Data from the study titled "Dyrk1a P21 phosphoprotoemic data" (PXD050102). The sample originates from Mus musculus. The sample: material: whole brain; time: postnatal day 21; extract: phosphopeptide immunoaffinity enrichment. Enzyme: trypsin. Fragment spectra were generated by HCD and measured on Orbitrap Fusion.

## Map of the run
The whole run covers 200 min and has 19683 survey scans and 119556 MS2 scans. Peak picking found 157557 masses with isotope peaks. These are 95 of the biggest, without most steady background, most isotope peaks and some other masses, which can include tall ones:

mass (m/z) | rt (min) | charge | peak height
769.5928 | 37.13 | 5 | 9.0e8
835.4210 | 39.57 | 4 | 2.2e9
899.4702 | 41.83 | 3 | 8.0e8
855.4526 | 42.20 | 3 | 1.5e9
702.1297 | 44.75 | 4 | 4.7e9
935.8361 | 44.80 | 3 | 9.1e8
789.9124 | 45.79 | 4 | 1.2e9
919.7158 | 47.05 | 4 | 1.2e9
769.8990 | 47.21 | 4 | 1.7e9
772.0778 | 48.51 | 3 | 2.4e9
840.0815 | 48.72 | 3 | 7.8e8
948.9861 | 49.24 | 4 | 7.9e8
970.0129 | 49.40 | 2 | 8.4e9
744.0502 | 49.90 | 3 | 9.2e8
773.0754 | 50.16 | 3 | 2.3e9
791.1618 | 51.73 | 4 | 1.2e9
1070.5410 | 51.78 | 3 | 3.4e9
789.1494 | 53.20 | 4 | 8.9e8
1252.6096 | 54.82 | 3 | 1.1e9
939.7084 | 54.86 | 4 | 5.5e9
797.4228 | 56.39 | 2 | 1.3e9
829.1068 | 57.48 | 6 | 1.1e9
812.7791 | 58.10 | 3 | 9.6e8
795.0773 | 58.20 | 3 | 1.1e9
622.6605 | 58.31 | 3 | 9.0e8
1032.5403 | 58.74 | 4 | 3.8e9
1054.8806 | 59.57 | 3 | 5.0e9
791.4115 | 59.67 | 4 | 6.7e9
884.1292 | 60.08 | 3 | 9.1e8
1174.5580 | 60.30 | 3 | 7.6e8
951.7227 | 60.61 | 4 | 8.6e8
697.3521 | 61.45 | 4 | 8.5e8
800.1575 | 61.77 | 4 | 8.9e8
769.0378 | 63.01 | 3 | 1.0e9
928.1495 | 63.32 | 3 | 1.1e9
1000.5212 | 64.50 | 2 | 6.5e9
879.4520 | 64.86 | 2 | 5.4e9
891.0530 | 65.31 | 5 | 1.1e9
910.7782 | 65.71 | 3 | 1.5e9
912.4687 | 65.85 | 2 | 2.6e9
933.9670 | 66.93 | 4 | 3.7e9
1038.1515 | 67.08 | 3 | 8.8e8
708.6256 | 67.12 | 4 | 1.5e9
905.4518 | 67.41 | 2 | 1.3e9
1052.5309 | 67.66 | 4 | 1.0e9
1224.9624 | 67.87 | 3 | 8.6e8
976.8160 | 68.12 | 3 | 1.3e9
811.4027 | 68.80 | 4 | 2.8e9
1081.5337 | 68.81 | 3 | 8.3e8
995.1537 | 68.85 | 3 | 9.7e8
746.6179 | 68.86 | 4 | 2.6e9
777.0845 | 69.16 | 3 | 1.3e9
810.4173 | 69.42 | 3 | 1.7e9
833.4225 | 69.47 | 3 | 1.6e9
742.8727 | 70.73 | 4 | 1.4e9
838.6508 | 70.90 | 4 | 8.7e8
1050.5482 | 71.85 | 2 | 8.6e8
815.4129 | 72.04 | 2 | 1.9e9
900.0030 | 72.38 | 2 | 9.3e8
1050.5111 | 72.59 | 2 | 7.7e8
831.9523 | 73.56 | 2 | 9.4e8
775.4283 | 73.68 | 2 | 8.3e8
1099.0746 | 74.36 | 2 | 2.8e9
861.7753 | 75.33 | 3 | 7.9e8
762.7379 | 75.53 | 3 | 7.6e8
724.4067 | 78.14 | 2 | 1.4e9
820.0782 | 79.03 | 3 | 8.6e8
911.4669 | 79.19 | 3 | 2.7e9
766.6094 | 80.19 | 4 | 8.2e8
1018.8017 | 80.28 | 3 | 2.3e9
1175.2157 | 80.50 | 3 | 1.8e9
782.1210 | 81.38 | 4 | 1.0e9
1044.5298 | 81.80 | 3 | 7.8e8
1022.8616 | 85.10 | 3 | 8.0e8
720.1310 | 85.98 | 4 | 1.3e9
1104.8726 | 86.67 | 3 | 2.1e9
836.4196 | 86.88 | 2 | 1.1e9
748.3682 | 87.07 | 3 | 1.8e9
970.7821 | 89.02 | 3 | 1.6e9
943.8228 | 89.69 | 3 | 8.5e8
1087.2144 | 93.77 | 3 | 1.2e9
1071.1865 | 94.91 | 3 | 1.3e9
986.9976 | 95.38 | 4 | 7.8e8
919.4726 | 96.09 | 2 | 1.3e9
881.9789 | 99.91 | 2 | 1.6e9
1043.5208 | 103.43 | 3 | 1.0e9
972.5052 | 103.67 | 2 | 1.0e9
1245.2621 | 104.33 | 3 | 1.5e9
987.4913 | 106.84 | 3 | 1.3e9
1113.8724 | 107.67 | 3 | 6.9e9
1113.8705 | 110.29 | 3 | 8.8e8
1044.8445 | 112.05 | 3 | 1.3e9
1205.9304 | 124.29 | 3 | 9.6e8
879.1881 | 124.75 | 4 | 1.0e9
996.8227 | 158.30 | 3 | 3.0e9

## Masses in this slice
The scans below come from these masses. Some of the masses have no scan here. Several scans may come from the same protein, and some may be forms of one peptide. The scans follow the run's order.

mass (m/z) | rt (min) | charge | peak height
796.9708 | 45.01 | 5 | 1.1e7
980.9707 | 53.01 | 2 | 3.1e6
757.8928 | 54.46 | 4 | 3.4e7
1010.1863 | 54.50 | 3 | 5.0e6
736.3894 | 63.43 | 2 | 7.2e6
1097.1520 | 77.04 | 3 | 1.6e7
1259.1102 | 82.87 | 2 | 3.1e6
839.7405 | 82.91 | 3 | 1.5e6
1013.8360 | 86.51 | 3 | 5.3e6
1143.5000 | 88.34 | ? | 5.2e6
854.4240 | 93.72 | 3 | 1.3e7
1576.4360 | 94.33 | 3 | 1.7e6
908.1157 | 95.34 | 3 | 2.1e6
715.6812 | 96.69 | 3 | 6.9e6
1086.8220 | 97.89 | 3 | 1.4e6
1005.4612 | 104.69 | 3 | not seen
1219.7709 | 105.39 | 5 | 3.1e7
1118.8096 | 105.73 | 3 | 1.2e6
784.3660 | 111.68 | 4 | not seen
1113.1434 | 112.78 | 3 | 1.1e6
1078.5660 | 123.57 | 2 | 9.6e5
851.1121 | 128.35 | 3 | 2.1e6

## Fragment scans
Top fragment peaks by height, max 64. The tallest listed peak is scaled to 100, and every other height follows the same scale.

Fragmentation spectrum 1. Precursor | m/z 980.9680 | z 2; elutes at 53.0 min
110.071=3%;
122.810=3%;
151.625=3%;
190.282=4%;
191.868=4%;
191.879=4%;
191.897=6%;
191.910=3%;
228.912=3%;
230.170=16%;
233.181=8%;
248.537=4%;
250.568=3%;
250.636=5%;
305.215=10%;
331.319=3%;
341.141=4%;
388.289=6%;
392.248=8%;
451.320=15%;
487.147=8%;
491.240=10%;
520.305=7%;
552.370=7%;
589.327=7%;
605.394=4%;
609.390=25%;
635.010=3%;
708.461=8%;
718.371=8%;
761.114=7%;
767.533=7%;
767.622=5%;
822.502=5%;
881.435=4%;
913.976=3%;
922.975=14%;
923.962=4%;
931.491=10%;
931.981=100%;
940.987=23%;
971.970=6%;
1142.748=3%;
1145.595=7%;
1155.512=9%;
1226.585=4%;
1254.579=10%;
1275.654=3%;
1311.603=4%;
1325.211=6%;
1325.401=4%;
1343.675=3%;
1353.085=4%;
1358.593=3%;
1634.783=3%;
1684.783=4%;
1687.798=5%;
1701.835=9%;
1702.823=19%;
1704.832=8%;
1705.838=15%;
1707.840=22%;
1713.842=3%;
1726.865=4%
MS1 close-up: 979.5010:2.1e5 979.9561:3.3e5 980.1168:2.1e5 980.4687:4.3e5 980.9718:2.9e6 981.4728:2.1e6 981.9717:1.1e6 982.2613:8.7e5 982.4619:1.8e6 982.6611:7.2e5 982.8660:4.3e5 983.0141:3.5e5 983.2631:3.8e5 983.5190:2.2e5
Labelled peaks: {"y1": 451.320, "y2": 552.370, "y3": 609.390, "y4": 708.461, "y5": 822.502, "y7": 1145.595, "b1": 392.248, "b2": 520.305, "b3-H3PO4": 589.327, "b4-H3PO4": 718.371, "b5-H3PO4": 881.435, "b7-H3PO4": 1155.512, "b8-H3PO4": 1254.579, "b9-H3PO4": 1311.603, "precursor-H3PO4^2": 931.981, "precursor-H2O^2": 971.970, "whole tag": 305.215}
Proposed peptide: [+304.2071]-SQS[+79.9663]EYC[+57.0215]NVGTK[+304.2071] - 0.99
From: WD repeat and FYVE domain-containing protein 3 (Wdfy3, Q6VNB8)

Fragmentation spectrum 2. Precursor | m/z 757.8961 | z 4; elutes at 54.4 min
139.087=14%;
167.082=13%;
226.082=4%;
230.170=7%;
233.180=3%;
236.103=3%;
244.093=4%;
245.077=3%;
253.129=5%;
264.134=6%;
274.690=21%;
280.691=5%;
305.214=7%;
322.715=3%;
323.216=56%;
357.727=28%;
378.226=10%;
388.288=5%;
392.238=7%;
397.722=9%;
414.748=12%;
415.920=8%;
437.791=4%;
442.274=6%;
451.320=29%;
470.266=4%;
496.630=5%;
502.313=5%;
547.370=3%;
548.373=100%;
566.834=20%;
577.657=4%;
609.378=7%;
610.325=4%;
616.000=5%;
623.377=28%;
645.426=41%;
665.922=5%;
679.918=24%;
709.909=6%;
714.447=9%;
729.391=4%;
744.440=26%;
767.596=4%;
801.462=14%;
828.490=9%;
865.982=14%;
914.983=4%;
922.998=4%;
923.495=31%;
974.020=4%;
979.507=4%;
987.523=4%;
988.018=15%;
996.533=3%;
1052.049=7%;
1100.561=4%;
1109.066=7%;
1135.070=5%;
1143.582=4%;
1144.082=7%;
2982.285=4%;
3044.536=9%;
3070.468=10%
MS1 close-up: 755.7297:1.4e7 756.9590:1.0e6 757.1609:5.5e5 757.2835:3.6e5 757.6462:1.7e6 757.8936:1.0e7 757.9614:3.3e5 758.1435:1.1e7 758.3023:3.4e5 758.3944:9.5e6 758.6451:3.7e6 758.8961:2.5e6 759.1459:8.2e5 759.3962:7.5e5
Labelled peaks: {"y1": 451.320, "y2": 548.373, "y2^2": 274.690, "y3": 645.426, "y3^2": 323.216, "b1": 442.274, "b2^2": 437.791, "b3^2": 502.313, "b4^2": 566.834, "b4^3": 378.226, "b5^2": 623.377, "b5^3": 415.920, "b6^2": 679.918, "b7^2": 744.440, "b7^3": 496.630, "b8^2": 801.462, "b9^2": 865.982, "b9^3": 577.657, "b10^2": 923.495, "b10^3": 616.000, "b11^2": 988.018, "b12^2": 1052.049, "b13^2": 1109.066, "y4-H3PO4": 714.447, "y4-H3PO4^2": 357.727, "y5-H3PO4": 828.490, "y5-H3PO4^2": 414.748, "b10-NH3^2": 914.983, "b11-NH3^2": 979.507, "b13-NH3^2": 1100.561, "b14-H3PO4^2": 1143.582, "int. EN-H2O": 226.082, "int. EN": 244.093, "int. ED": 245.077, "whole tag": 305.214, "b14-H3PO4^2 iso1": 1144.082}
Proposed peptide: [+304.2071]-HK[+304.2071]EELLENEDEQNS[+79.9663]PPK[+304.2071] - 0.99
From: Sister chromatid cohesion protein PDS5 homolog B (Pds5b, Q4VA53)

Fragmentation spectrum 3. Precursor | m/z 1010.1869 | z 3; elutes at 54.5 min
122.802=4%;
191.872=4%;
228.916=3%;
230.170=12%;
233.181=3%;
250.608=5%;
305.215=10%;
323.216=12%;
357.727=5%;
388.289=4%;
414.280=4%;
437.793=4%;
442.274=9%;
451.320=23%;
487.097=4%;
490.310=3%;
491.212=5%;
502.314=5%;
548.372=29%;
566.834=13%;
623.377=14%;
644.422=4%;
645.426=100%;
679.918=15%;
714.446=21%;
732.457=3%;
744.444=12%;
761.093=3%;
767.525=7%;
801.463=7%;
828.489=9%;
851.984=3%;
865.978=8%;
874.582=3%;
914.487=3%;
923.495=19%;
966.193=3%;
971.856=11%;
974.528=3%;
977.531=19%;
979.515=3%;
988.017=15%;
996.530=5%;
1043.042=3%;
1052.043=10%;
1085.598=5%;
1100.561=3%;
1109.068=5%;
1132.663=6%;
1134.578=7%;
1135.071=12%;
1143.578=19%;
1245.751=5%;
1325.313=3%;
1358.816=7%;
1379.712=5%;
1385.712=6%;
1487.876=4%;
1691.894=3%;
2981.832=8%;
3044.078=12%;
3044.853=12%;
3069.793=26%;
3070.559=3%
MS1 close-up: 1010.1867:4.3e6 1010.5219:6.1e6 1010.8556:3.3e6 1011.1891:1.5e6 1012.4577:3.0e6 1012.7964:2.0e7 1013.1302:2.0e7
The same neutral mass as scan 2, in a different charge state and at about the same time. Shared peaks include scan 2's b10^2, b11^2, b12^2, b13^2, y1, y2, y3 and y3^2.
Labelled peaks: {"y1": 451.320, "y2": 548.372, "y3": 645.426, "y3^2": 323.216, "b1": 442.274, "b2": 874.582, "b2^2": 437.793, "b3^2": 502.314, "b4": 1132.663, "b4^2": 566.834, "b5": 1245.751, "b5^2": 623.377, "b6^2": 679.918, "b7": 1487.876, "b7^2": 744.444, "b8^2": 801.463, "b9^2": 865.978, "b10^2": 923.495, "b11^2": 988.017, "b12^2": 1052.043, "b13^2": 1109.068, "y4-H3PO4": 714.446, "y4-H3PO4^2": 357.727, "y5-H3PO4": 828.489, "y7-H3PO4": 1085.598, "b10-H2O^2": 914.487, "b12-H2O^2": 1043.042, "b13-NH3^2": 1100.561, "b14-H3PO4^2": 1143.578, "a1": 414.280, "precursor-H3PO4^3": 977.531, "whole tag": 305.215}
Proposed peptide: [+304.2071]-HK[+304.2071]EELLENEDEQNS[+79.9663]PPK[+304.2071] - 0.99
From: Sister chromatid cohesion protein PDS5 homolog B (Pds5b, Q4VA53)

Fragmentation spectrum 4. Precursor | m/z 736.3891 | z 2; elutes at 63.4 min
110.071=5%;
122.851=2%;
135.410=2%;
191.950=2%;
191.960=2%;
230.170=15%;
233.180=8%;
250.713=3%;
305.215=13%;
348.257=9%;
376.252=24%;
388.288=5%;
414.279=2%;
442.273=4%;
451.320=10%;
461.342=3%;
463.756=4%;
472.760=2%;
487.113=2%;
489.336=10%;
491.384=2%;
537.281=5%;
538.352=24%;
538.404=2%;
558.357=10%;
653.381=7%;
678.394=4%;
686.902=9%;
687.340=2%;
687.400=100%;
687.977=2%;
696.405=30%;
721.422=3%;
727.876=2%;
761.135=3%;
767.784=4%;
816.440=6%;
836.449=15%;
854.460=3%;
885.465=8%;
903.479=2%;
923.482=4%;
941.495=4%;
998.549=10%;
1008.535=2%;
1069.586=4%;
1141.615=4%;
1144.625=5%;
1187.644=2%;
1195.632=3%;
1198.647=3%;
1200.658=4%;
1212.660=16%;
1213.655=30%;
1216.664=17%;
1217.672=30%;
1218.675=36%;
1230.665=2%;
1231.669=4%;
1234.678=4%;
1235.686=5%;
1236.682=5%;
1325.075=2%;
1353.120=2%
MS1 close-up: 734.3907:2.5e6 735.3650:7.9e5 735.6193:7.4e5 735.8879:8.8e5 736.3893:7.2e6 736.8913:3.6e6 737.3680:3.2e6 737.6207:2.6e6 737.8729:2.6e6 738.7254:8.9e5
Labelled peaks: {"y1": 451.320, "y2": 538.352, "y3": 653.381, "y4": 816.440, "b1": 376.252, "b2": 489.336, "y5-H3PO4": 885.465, "y6-H3PO4": 998.549, "b3-H3PO4": 558.357, "b4-H3PO4": 721.422, "b5-H3PO4": 836.449, "b6-H3PO4": 923.482, "a1": 348.257, "a2": 461.342, "precursor-H3PO4^2": 687.400, "precursor-NH3^2": 727.876, "whole tag": 305.215}
Proposed peptide: [+304.2071]-AIS[+79.9663]YDSK[+304.2071] - 0.99
From: WD repeat and FYVE domain-containing protein 3 (Wdfy3, Q6VNB8)

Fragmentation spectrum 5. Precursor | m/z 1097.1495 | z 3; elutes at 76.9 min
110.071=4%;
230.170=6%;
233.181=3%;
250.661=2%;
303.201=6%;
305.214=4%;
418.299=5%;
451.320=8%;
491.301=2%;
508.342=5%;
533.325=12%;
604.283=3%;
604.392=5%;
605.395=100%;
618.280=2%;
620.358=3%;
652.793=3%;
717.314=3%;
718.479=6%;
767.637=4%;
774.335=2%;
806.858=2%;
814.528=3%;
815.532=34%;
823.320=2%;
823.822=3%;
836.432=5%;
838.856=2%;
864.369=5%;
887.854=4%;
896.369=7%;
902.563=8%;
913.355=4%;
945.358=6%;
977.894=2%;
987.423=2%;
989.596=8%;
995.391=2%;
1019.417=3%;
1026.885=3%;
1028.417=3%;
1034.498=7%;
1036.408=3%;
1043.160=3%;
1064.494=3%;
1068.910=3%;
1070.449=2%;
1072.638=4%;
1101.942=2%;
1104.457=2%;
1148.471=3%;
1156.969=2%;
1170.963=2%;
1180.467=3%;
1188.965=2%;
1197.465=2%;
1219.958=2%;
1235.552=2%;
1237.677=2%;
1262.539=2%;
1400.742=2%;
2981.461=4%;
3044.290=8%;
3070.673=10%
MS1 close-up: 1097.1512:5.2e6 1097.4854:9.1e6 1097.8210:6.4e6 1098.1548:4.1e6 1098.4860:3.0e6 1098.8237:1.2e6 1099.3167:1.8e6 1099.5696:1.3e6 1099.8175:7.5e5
Labelled peaks: {"y1": 451.320, "y2": 508.342, "y3": 605.395, "y3^2": 303.201, "y4": 718.479, "y5": 815.532, "y6": 902.563, "y7": 989.596, "y9": 1237.677, "y10": 1400.742, "b1": 418.299, "b2": 533.325, "b3": 620.358, "b5": 836.432, "b8": 1235.552, "b8^2": 618.280, "b11^2": 823.320, "b13^2": 945.358, "b14^2": 1026.885, "y8-CH4SO": 1072.638, "b7-CH4SO": 1034.498, "b9-H3PO4^2": 652.793, "b10-H3PO4^2": 717.314, "b11-H3PO4^2": 774.335, "b12-H3PO4^2": 838.856, "b13-H3PO4^2": 896.369, "b14-H3PO4^2": 977.894, "b15-H3PO4^2": 1028.417, "b15-NH3^2": 1068.910, "b16-H3PO4^2": 1101.942, "b18-H3PO4^2": 1188.965, "precursor-H3PO4^3": 1064.494, "immonium H": 110.071, "whole tag": 305.214, "b11^2 iso1": 823.822}
Proposed peptide: [+304.2071]-LDSSEM[+15.9949]DHS[+79.9663]ENEDYTM[+15.9949]SSPLPGK[+304.2071] - 0.99
From: Sister chromatid cohesion protein PDS5 homolog B (Pds5b, Q4VA53)

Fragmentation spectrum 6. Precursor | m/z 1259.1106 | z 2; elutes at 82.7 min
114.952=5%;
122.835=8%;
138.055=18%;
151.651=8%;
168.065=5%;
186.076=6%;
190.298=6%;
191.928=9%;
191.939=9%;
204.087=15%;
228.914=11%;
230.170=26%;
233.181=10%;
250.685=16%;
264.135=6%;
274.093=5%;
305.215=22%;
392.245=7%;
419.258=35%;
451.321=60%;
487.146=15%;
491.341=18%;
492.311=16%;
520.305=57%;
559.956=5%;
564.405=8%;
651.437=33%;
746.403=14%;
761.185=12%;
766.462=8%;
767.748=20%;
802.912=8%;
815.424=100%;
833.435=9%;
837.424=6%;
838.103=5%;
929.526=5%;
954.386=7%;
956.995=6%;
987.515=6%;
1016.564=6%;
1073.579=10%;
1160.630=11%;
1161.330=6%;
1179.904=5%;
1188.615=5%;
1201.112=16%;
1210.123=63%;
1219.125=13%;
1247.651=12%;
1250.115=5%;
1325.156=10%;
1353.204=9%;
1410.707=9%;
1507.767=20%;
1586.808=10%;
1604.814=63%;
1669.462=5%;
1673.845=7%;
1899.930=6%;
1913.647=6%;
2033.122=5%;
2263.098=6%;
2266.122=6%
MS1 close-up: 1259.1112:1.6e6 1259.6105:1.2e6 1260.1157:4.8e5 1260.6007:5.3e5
Labelled peaks: {"y1": 451.321, "y2": 564.405, "y3": 651.437, "y4": 766.462, "y5": 929.526, "y6": 1016.564, "y7": 1073.579, "y9": 1247.651, "y10": 1410.707, "y11": 1507.767, "y12": 1604.814, "y12^2": 802.912, "b1": 419.258, "b2": 520.305, "b4": 746.403, "y12-H2O": 1586.808, "y13-H3PO4": 1673.845, "y13-H3PO4^2": 837.424, "y15-H3PO4": 1899.930, "b5-H3PO4": 815.424, "a2": 492.311, "precursor-H3PO4^2": 1210.123, "precursor-H2O^2": 1250.115, "whole tag": 305.215}
Proposed peptide: [+304.2071]-NTPES[+79.9663]PPYSSGSYDSIK[+304.2071] - 0.99
From: Nucleolar protein 4-like (Nol4l, Q6DIB4)

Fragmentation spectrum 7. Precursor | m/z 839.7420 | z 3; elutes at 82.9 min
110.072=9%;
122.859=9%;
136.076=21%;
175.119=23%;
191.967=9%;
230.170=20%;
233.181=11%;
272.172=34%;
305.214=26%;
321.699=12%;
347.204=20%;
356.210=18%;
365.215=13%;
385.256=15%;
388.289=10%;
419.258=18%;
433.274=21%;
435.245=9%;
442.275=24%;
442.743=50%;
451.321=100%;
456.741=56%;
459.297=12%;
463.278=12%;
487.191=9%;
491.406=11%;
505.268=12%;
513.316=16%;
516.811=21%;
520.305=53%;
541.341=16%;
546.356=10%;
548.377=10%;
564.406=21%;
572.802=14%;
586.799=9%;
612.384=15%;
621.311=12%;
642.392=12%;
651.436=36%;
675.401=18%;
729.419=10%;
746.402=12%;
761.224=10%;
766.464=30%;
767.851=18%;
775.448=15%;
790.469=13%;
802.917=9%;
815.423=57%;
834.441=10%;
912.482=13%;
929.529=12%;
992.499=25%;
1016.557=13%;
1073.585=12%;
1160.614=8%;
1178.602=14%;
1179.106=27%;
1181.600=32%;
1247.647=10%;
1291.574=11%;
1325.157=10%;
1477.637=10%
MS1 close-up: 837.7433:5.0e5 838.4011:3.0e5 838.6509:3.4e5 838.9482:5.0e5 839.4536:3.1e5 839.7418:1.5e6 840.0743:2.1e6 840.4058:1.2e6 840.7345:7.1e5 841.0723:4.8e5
The same neutral mass as scan 6, at another charge and at about the same time. The peaks in common include that scan's y2, y3, y4, y5, y6, y7, y9 and y12^2.
Labelled peaks: {"y1": 451.321, "y2": 564.406, "y3": 651.436, "y4": 766.464, "y5": 929.529, "y6": 1016.557, "y7": 1073.585, "y8": 1160.614, "y9": 1247.647, "y12^2": 802.917, "b1": 419.258, "b2": 520.305, "b4": 746.402, "b5-H3PO4": 815.423, "b6-H3PO4": 912.482, "immonium Y": 136.076, "whole tag": 305.214}
Proposed peptide: [+304.2071]-NTPES[+79.9663]PPYSSGSYDSIK[+304.2071] - 0.99
From: Nucleolar protein 4-like (Nol4l, Q6DIB4)

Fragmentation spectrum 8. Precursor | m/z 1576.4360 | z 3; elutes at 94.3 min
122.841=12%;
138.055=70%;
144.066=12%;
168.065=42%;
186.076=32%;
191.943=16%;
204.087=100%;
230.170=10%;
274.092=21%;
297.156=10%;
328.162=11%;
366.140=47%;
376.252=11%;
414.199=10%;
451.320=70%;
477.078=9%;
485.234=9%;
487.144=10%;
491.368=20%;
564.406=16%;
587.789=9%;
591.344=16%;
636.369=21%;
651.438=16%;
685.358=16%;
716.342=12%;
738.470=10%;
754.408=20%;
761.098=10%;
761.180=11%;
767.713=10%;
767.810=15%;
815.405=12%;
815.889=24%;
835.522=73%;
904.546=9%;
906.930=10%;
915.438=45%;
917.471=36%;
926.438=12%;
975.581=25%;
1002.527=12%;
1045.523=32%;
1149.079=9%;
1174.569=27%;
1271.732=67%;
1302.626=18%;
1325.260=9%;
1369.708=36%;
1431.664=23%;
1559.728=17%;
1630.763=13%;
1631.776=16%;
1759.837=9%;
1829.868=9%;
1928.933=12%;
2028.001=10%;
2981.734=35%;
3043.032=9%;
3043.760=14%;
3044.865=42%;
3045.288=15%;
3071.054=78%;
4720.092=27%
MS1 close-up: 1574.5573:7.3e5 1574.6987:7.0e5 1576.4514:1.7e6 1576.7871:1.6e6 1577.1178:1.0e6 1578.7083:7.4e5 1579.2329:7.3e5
Labelled peaks: {"y1": 451.320, "y2": 564.406, "y3": 651.438, "y4": 738.470, "y5": 835.522, "y6": 1002.527, "y10": 1369.708, "y10^2": 685.358, "b1": 376.252, "b3": 591.344, "b4": 754.408, "b5": 917.471, "b6": 1045.523, "b7": 1174.569, "b8": 1302.626, "b9": 1431.664, "b10": 1559.728, "b11": 1630.763, "b13": 1829.868, "b14": 1928.933, "b15": 2028.001, "y6-H3PO4": 904.546, "y7-H3PO4": 975.581, "y10-H3PO4": 1271.732, "y10-H3PO4^2": 636.369, "int. QPA": 297.156, "int. QAQ": 328.162, "int. PSTQ": 414.199, "int. PSTQA": 485.234, "b11 iso1": 1631.776}
Proposed peptide: [+304.2071]-ASQYYQEQEQAQAVVTTTTPSTQAQQGQPAQAS[+79.9663]PSSIK[+304.2071] at M+1 - 0.50 / [+304.2071]-ASQYYQEQEQAQAVVTTTTPSTQAQQGQ[+0.9840]PAQAS[+79.9663]PSSIK[+304.2071] - 0.25 / [+304.2071]-ASQYYQEQEQAQAVVTTTTPSTQAQ[+0.9840]QGQPAQAS[+79.9663]PSSIK[+304.2071] - 0.10 / [+304.2071]-ASQYYQEQEQAQAVVTTTTPSTQ[+0.9840]AQQGQPAQAS[+79.9663]PSSIK[+304.2071] - 0.10
From: Ubiquitin carboxyl-terminal hydrolase MINDY-2 (Mindy2, Q6PDI6)

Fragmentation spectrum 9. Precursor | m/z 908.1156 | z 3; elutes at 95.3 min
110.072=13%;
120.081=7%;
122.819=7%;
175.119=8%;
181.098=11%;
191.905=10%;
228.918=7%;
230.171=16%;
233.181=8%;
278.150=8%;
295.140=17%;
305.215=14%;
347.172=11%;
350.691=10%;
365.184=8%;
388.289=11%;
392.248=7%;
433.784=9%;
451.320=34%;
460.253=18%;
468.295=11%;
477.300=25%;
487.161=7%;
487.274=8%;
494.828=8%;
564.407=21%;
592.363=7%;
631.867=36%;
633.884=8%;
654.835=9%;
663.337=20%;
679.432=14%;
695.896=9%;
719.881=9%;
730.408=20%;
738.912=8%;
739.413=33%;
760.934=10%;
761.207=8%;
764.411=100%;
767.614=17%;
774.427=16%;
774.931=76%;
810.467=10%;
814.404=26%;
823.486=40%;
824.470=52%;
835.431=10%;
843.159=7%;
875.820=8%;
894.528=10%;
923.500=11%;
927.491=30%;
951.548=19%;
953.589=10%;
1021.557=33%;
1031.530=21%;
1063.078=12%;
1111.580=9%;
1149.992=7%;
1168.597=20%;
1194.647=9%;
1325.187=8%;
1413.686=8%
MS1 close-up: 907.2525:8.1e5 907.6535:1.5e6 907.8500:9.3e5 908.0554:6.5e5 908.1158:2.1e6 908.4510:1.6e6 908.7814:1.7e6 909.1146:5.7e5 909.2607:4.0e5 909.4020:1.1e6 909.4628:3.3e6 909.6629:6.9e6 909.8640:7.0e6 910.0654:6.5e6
Labelled peaks: {"y1": 451.320, "y2": 564.407, "y3": 679.432, "y5": 823.486, "y6": 894.528, "y7": 951.548, "y8": 1111.580, "y9": 1168.597, "b1": 392.248, "b3": 592.363, "b5": 764.411, "b8-H3PO4": 1031.530, "whole tag": 305.215}
Proposed peptide: [+304.2071]-SSLGDPTS[+79.9663]PSQLGC[+57.0215]GAGSDLK[+304.2071] - 0.80 / [+304.2071]-SSLGDPT[+79.9663]SPSQLGC[+57.0215]GAGSDLK[+304.2071] - 0.15
From: Ubiquitin carboxyl-terminal hydrolase MINDY-2 (Mindy2, Q6PDI6)

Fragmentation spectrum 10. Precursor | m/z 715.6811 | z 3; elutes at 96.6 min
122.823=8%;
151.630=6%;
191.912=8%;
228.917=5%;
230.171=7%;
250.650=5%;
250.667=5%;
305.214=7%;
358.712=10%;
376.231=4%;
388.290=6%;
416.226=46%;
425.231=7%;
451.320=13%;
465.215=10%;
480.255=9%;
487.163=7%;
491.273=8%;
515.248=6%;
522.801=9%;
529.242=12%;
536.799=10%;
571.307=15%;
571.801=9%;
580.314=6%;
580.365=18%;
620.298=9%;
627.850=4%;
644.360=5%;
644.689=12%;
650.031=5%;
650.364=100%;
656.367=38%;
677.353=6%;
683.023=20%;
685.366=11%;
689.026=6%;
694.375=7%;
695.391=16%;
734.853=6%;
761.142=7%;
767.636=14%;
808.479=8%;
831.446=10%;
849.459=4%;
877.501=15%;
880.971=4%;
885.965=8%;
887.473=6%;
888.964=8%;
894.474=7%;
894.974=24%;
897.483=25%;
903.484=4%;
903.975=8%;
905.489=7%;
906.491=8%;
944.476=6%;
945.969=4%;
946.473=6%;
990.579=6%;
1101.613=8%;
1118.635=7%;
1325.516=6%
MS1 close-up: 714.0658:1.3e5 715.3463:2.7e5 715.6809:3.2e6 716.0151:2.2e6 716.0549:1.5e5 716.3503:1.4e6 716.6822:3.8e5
Labelled peaks: {"y1": 451.320, "y2": 580.365, "y3": 695.391, "y4": 808.479, "b4^2": 465.215, "b5^2": 529.242, "y5-H3PO4": 877.501, "y6-H3PO4": 990.579, "y7-H3PO4": 1118.635, "b3-H3PO4^2": 358.712, "b4-H3PO4": 831.446, "b4-H3PO4^2": 416.226, "b5-H3PO4^2": 480.255, "b6-H3PO4^2": 536.799, "b7-H3PO4^2": 620.298, "precursor-H3PO4^3": 683.023, "whole tag": 305.214}
Proposed peptide: [+304.2071]-RWS[+79.9663]DQLS[+79.9663]LDEK[+304.2071] - 0.99
From: WD repeat and FYVE domain-containing protein 3 (Wdfy3, Q6VNB8)

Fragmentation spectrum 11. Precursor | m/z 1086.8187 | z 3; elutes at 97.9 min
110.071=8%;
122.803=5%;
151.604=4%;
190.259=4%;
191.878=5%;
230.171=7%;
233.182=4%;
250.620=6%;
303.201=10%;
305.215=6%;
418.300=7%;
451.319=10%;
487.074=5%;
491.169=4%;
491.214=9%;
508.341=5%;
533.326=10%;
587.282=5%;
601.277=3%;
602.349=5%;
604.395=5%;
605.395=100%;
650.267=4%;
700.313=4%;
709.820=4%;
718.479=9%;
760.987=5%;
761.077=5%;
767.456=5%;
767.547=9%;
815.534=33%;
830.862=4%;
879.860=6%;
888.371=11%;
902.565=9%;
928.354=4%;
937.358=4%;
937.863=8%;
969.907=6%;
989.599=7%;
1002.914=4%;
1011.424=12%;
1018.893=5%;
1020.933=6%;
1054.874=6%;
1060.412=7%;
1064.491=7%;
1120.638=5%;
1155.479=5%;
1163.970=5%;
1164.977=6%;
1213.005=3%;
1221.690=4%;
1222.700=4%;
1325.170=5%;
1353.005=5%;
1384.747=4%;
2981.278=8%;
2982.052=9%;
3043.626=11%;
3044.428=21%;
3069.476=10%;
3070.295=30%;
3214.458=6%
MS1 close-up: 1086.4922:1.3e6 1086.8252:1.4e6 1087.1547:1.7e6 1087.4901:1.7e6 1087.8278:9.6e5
Labelled peaks: {"y1": 451.319, "y2": 508.341, "y3": 605.395, "y3^2": 303.201, "y4": 718.479, "y5": 815.534, "y6": 902.565, "y7": 989.599, "y8": 1120.638, "y9": 1221.690, "y10": 1384.747, "b1": 418.300, "b2": 533.326, "b8^2": 650.267, "b13^2": 937.358, "b14^2": 1018.893, "b3-H3PO4": 602.349, "b7-H3PO4": 1064.491, "b8-H3PO4^2": 601.277, "b12-H3PO4^2": 830.862, "b13-H3PO4^2": 888.371, "b13-H2O^2": 928.354, "b14-H3PO4^2": 969.907, "b15-H2O^2": 1060.412, "immonium H": 110.071, "whole tag": 305.215, "b13^2 iso1": 937.863, "y9 iso1": 1222.700}
Proposed peptide: [+304.2071]-LDS[+79.9663]SEMDHSENEDYTMSSPLPGK[+304.2071] at M+1 - 0.90 / [+304.2071]-LDSS[+79.9663]EMDHSENEDYTMSSPLPGK[+304.2071] at M+1 - 0.10
From: Sister chromatid cohesion protein PDS5 homolog B (Pds5b, Q4VA53)

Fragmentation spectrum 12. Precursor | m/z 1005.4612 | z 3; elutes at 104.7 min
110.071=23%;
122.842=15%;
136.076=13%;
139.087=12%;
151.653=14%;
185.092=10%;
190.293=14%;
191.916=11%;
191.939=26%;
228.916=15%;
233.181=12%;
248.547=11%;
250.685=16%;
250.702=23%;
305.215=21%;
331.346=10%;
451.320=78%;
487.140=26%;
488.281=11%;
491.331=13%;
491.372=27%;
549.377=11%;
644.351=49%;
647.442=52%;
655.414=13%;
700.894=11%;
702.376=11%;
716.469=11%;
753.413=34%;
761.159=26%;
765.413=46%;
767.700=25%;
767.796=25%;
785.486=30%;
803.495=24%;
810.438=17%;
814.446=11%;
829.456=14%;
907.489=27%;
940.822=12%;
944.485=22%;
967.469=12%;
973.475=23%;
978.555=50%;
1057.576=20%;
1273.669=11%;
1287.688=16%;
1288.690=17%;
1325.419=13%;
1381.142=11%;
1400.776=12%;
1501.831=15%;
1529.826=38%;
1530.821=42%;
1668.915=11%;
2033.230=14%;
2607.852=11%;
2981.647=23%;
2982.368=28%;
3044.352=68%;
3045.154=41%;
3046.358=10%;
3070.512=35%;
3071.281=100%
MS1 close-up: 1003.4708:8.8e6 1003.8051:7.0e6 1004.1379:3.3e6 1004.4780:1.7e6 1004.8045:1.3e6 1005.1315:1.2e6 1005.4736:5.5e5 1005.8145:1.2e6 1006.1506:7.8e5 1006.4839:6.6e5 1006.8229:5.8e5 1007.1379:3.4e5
Labelled peaks: no assignments
Proposed peptide: not identified

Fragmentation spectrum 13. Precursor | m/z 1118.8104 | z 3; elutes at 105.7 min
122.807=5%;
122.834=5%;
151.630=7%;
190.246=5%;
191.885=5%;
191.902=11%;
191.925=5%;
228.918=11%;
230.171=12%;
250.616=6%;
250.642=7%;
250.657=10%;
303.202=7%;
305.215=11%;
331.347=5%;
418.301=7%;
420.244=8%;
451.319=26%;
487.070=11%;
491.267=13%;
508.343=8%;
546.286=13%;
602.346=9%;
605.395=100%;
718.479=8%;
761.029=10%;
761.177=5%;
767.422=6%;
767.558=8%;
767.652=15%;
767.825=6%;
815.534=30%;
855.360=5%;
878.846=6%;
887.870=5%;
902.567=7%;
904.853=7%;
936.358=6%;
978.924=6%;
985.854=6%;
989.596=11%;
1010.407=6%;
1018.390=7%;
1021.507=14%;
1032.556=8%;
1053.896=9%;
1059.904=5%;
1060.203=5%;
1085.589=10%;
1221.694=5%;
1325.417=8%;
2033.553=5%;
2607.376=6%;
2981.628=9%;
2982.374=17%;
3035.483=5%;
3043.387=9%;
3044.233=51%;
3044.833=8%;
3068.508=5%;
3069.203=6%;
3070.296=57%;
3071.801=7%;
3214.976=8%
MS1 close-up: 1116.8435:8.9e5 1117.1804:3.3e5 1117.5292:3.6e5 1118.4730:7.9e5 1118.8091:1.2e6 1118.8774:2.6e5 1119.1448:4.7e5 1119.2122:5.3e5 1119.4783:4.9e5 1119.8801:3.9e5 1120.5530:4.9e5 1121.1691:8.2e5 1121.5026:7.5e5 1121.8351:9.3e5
Labelled peaks: {"y1": 451.319, "y2": 508.343, "y3": 605.395, "y3^2": 303.202, "y4": 718.479, "y5": 815.534, "y6": 902.567, "y7": 989.596, "y9": 1221.694, "b1": 418.301, "b3-H3PO4": 602.346, "b12-H3PO4^2": 878.846, "b13-H3PO4^2": 936.358, "whole tag": 305.215}
Proposed peptide: [+304.2071]-LDS[+79.9663]SEM[+15.9949]DHS[+79.9663]ENEDYTMSSPLPGK[+304.2071] at M+1 - 0.45 / [+304.2071]-LDS[+79.9663]S[+79.9663]EM[+15.9949]DHSENEDYTMSSPLPGK[+304.2071] at M+1 - 0.40 / [+304.2071]-LDSS[+79.9663]EM[+15.9949]DHS[+79.9663]ENEDYTMSSPLPGK[+304.2071] at M+1 - 0.15
From: Sister chromatid cohesion protein PDS5 homolog B (Pds5b, Q4VA53)

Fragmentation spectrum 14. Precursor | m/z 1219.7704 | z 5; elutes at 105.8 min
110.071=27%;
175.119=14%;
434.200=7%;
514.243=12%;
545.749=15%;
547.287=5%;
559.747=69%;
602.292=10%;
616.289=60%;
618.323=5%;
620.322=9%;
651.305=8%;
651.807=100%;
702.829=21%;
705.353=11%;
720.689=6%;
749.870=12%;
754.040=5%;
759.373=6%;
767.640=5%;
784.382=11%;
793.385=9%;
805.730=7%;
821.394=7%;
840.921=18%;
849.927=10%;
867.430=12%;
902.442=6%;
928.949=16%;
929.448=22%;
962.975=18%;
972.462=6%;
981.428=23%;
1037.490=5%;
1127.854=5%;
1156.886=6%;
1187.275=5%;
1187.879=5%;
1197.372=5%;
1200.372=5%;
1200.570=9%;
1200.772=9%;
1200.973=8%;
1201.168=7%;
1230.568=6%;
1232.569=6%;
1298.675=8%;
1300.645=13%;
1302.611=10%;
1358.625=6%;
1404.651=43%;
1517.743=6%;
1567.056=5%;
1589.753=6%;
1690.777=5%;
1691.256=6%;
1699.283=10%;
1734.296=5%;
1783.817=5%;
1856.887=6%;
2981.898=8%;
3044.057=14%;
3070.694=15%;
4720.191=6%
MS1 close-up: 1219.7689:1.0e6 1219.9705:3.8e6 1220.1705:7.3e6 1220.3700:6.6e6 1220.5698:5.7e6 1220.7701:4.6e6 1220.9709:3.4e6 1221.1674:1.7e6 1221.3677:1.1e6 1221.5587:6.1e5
Labelled peaks: no assignments
Proposed peptide: unidentified

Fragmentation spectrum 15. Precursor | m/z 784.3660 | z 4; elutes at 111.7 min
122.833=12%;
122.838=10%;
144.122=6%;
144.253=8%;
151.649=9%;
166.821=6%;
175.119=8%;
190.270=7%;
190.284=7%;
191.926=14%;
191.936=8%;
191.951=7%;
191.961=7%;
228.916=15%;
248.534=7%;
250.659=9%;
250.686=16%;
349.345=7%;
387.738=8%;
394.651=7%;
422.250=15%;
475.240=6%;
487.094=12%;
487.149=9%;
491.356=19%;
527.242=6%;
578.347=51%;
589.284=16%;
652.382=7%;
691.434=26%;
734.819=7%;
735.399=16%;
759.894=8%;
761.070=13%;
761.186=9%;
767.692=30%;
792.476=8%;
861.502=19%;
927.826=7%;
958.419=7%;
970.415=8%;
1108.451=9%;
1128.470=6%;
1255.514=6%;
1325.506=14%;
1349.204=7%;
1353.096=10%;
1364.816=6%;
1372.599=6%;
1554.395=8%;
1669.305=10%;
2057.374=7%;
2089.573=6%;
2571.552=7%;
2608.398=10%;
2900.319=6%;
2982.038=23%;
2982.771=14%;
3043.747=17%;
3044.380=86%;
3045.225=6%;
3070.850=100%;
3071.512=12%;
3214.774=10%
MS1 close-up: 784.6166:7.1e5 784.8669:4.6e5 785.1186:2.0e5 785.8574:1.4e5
Labelled peaks: {"y1": 175.119, "y3": 475.240, "y4": 589.284, "y7": 970.415, "y19^2": 1128.470, "b3": 578.347, "b4": 691.434, "b5": 792.476, "y11-H3PO4": 1372.599, "y17-H3PO4^2": 958.419, "b6-H2O": 861.502}
Proposed peptide: [+304.2071]-SSVITSLEGLGSDNVFS[+79.9663]SHEDNHYR - 0.45 / [+304.2071]-SSVITSLEGLGSDNVFSS[+79.9663]HEDNHYR - 0.35 / [+304.2071]-SSVITSLEGLGS[+79.9663]DNVFSSHEDNHYR - 0.05
From: WD repeat and FYVE domain-containing protein 3 (Wdfy3, Q6VNB8)

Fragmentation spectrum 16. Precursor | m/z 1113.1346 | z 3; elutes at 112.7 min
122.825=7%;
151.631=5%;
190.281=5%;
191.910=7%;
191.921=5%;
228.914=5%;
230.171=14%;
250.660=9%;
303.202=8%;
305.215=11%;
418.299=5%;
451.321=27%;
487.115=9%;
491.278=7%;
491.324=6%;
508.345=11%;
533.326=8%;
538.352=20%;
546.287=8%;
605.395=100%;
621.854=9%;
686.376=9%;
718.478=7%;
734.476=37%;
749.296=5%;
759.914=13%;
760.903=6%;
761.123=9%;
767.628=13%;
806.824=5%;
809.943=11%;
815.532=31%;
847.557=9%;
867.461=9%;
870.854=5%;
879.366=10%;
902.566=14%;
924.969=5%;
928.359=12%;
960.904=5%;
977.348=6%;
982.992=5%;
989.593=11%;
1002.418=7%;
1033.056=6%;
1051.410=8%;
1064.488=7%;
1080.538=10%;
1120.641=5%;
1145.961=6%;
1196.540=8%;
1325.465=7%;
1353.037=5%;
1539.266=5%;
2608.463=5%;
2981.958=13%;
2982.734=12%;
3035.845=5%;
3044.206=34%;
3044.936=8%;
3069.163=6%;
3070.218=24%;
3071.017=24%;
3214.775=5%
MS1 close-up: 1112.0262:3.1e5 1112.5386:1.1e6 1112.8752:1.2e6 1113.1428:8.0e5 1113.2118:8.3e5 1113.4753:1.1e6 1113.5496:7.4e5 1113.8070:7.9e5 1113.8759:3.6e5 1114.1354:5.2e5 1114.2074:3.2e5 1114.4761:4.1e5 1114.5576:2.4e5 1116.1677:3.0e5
Labelled peaks: {"y1": 451.321, "y2": 508.345, "y3": 605.395, "y3^2": 303.202, "y4": 718.478, "y5": 815.532, "y6": 902.566, "y7": 989.593, "y8": 1120.641, "b1": 418.299, "b2": 533.326, "b13^2": 977.348, "b7-H3PO4": 1064.488, "b10-H3PO4^2": 749.296, "b13-H3PO4^2": 928.359, "whole tag": 305.215}
Proposed peptide: [+304.2071]-LDSS[+79.9663]EMDHS[+79.9663]ENEDYTMSSPLPGK[+304.2071] - 0.50 / [+304.2071]-LDS[+79.9663]SEMDHS[+79.9663]ENEDYTMSSPLPGK[+304.2071] - 0.40
From: Sister chromatid cohesion protein PDS5 homolog B (Pds5b, Q4VA53)

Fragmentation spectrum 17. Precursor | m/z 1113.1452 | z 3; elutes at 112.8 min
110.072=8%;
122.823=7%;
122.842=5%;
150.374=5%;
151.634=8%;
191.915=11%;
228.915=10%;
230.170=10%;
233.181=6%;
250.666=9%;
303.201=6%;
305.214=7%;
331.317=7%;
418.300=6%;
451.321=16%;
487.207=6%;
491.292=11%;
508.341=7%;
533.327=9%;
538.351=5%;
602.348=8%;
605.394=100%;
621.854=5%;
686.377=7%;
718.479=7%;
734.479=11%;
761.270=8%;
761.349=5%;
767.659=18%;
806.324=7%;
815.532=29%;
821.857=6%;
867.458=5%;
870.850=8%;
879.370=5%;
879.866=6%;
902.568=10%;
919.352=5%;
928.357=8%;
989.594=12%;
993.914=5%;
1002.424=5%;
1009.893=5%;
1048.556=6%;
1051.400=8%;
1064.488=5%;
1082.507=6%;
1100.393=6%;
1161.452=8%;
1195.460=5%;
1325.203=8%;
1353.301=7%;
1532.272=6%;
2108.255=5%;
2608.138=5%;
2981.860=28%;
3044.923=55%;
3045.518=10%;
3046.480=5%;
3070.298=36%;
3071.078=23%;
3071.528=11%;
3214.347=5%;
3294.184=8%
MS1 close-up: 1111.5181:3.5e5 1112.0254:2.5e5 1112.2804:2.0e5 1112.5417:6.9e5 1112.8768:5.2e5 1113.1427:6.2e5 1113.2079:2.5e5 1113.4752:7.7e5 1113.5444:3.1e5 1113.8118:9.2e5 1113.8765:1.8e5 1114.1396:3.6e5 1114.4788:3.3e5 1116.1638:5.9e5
Against scan 5, this peptide measures about 47.99 Da heavier. Shared peaks include scan 5's y1, y2, y3, y3^2, y4, y5, y6 and y7.
Labelled peaks: {"y1": 451.321, "y2": 508.341, "y3": 605.394, "y3^2": 303.201, "y4": 718.479, "y5": 815.532, "y6": 902.568, "y7": 989.594, "b1": 418.300, "b2": 533.327, "b3-H3PO4": 602.348, "b7-H3PO4": 1064.488, "b11-H3PO4^2": 806.324, "b12-H3PO4^2": 870.850, "b13-H3PO4^2": 928.357, "b14-H3PO4^2": 1009.893, "b15-H2O^2": 1100.393, "immonium H": 110.072, "whole tag": 305.214}
Proposed peptide: [+304.2071]-LDS[+79.9663]SEMDHS[+79.9663]ENEDYTMSSPLPGK[+304.2071] - 0.70 / [+304.2071]-LDSS[+79.9663]EMDHS[+79.9663]ENEDYTMSSPLPGK[+304.2071] - 0.25
From: Sister chromatid cohesion protein PDS5 homolog B (Pds5b, Q4VA53)

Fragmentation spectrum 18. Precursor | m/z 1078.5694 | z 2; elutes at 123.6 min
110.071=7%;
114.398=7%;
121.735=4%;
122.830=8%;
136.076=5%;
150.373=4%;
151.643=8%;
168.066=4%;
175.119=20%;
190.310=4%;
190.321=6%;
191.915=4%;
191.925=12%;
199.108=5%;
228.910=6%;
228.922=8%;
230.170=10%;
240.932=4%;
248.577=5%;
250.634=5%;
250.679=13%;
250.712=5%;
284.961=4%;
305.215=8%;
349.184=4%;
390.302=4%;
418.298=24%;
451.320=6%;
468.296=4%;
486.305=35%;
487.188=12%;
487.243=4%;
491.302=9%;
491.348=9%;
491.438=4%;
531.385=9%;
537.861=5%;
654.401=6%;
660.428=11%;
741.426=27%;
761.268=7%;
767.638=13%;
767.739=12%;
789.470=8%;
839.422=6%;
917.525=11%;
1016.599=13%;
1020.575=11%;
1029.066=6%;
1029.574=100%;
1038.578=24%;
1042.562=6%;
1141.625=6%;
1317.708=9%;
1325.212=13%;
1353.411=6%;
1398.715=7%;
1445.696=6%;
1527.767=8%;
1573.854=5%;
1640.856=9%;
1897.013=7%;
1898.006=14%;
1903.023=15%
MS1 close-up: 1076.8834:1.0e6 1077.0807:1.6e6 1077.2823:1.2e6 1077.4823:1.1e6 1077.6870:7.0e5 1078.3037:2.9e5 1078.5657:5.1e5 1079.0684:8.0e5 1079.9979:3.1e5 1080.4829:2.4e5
Labelled peaks: {"y1": 175.119, "y4": 486.305, "b1": 418.298, "b2": 531.385, "b3": 660.428, "b4": 789.470, "b6": 917.525, "b7": 1016.599, "y4-H2O": 468.296, "y6-H3PO4": 654.401, "y7-H3PO4": 741.426, "y10-H3PO4": 1042.562, "y11-H3PO4": 1141.625, "y14-H3PO4": 1398.715, "y15-H3PO4": 1527.767, "y16-H3PO4": 1640.856, "a1": 390.302, "precursor-H3PO4^2": 1029.574, "int. PT": 199.108, "whole tag": 305.215}
Proposed peptide: [+304.2071]-LLEEGAVSVDSVS[+79.9663]PTLR - 0.95
From: WD repeat and FYVE domain-containing protein 3 (Wdfy3, Q6VNB8)

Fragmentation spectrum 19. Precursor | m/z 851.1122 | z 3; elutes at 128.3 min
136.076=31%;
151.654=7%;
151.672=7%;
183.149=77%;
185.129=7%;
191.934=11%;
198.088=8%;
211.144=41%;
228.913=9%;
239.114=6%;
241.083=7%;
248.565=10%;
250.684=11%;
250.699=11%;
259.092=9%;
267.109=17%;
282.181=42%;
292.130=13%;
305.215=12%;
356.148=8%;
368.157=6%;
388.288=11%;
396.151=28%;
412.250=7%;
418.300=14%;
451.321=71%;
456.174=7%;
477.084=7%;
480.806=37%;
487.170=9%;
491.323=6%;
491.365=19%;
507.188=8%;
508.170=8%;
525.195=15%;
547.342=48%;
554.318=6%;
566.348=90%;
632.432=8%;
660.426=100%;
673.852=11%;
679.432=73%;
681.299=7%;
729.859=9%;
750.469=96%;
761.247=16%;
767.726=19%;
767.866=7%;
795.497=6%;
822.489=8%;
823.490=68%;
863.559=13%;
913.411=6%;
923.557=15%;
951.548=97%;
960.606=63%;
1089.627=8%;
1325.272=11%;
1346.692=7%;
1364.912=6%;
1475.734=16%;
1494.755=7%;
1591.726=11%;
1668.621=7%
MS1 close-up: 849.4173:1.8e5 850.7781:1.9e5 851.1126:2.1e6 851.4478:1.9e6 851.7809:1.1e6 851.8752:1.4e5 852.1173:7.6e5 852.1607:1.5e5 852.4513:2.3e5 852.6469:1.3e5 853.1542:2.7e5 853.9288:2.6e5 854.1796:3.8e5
Labelled peaks: {"y1": 451.321, "y2": 566.348, "y3": 679.432, "y4": 750.469, "y5": 863.559, "y6": 960.606, "y6^2": 480.806, "b1": 418.300, "b2": 547.342, "b3": 660.426, "b4": 823.490, "b5": 951.548, "b10": 1591.726, "a3": 632.432, "a4": 795.497, "a5": 923.557, "int. PI-CO": 183.149, "int. IA": 185.129, "int. PI": 211.144, "int. EE-H2O": 241.083, "int. EE": 259.092, "int. PIA": 282.181, "int. YQ": 292.130, "int. EEP": 356.148, "immonium Y": 136.076, "whole tag": 305.215}
Proposed peptide: [+304.2071]-LEIYQS[+79.9663]SQEEPIALDK[+304.2071] - 0.50 / [+304.2071]-LEIYQSS[+79.9663]QEEPIALDK[+304.2071] - 0.45
From: Nucleolar protein 4-like (Nol4l, Q6DIB4)

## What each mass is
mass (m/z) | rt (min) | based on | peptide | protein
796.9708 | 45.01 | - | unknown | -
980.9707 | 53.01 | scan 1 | [+304.2071]-SQS[+79.9663]EYC[+57.0215]NVGTK[+304.2071] | Wdfy3
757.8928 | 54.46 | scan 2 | [+304.2071]-HK[+304.2071]EELLENEDEQNS[+79.9663]PPK[+304.2071] | Pds5b
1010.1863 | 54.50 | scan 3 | [+304.2071]-HK[+304.2071]EELLENEDEQNS[+79.9663]PPK[+304.2071] | Pds5b
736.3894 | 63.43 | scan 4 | [+304.2071]-AIS[+79.9663]YDSK[+304.2071] | Wdfy3
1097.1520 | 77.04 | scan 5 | [+304.2071]-LDSSEM[+15.9949]DHS[+79.9663]ENEDYTM[+15.9949]SSPLPGK[+304.2071] | Pds5b
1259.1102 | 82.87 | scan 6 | [+304.2071]-NTPES[+79.9663]PPYSSGSYDSIK[+304.2071] | Nol4l
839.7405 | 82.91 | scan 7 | [+304.2071]-NTPES[+79.9663]PPYSSGSYDSIK[+304.2071] | Nol4l
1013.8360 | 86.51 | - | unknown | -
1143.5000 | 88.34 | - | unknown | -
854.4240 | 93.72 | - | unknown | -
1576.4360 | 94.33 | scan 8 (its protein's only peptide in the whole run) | [+304.2071]-ASQYYQEQEQAQAVVTTTTPSTQAQQGQPAQAS[+79.9663]PSSIK[+304.2071] at M+1 (uncertain) | Mindy2 (rests on one peptide)
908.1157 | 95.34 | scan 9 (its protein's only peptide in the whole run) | [+304.2071]-SSLGDPTS[+79.9663]PSQLGC[+57.0215]GAGSDLK[+304.2071] (site uncertain) | Mindy2 (rests on one peptide)
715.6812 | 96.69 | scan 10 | [+304.2071]-RWS[+79.9663]DQLS[+79.9663]LDEK[+304.2071] | Wdfy3
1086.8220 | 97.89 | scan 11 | [+304.2071]-LDS[+79.9663]SEMDHSENEDYTMSSPLPGK[+304.2071] at M+1 (site uncertain) | Pds5b
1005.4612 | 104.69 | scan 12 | unknown | -
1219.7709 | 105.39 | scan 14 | unknown | -
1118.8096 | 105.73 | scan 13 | [+304.2071]-LDS[+79.9663]SEM[+15.9949]DHS[+79.9663]ENEDYTMSSPLPGK[+304.2071] at M+1 (site uncertain) | Pds5b
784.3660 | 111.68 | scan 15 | [+304.2071]-SSVITSLEGLGSDNVFS[+79.9663]SHEDNHYR (site uncertain) | Wdfy3
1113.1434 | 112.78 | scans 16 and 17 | [+304.2071]-LDS[+79.9663]SEMDHS[+79.9663]ENEDYTMSSPLPGK[+304.2071] (site uncertain) | Pds5b
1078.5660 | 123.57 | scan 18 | [+304.2071]-LLEEGAVSVDSVS[+79.9663]PTLR | Wdfy3
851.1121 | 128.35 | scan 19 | [+304.2071]-LEIYQS[+79.9663]SQEEPIALDK[+304.2071] (site uncertain) | Nol4l

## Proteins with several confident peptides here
- Scans 1, 4, 10, 15 and 18: 5 peptides of WD repeat and FYVE domain-containing protein 3 (Wdfy3, Q6VNB8). These scans cover residues 747-763, 979-1003, 1940-1950, 2414-2420 and 3315-3325 of its 3508 residues.
- Scans 2, 3, 5, 11, 13, 16 and 17: 2 peptides of Sister chromatid cohesion protein PDS5 homolog B (Pds5b, Q4VA53). These scans cover residues 1174-1196 and 1268-1284 of its 1446 residues.
- Scans 6, 7 and 19: 2 peptides of Nucleolar protein 4-like (Nol4l, Q6DIB4). These scans cover residues 185-201 and 348-363 of its 494 residues.
- Scans 8 and 9: 2 peptides of Ubiquitin carboxyl-terminal hydrolase MINDY-2 (Mindy2, Q6PDI6). These scans cover residues 56-76 and 535-572 of its 601 residues.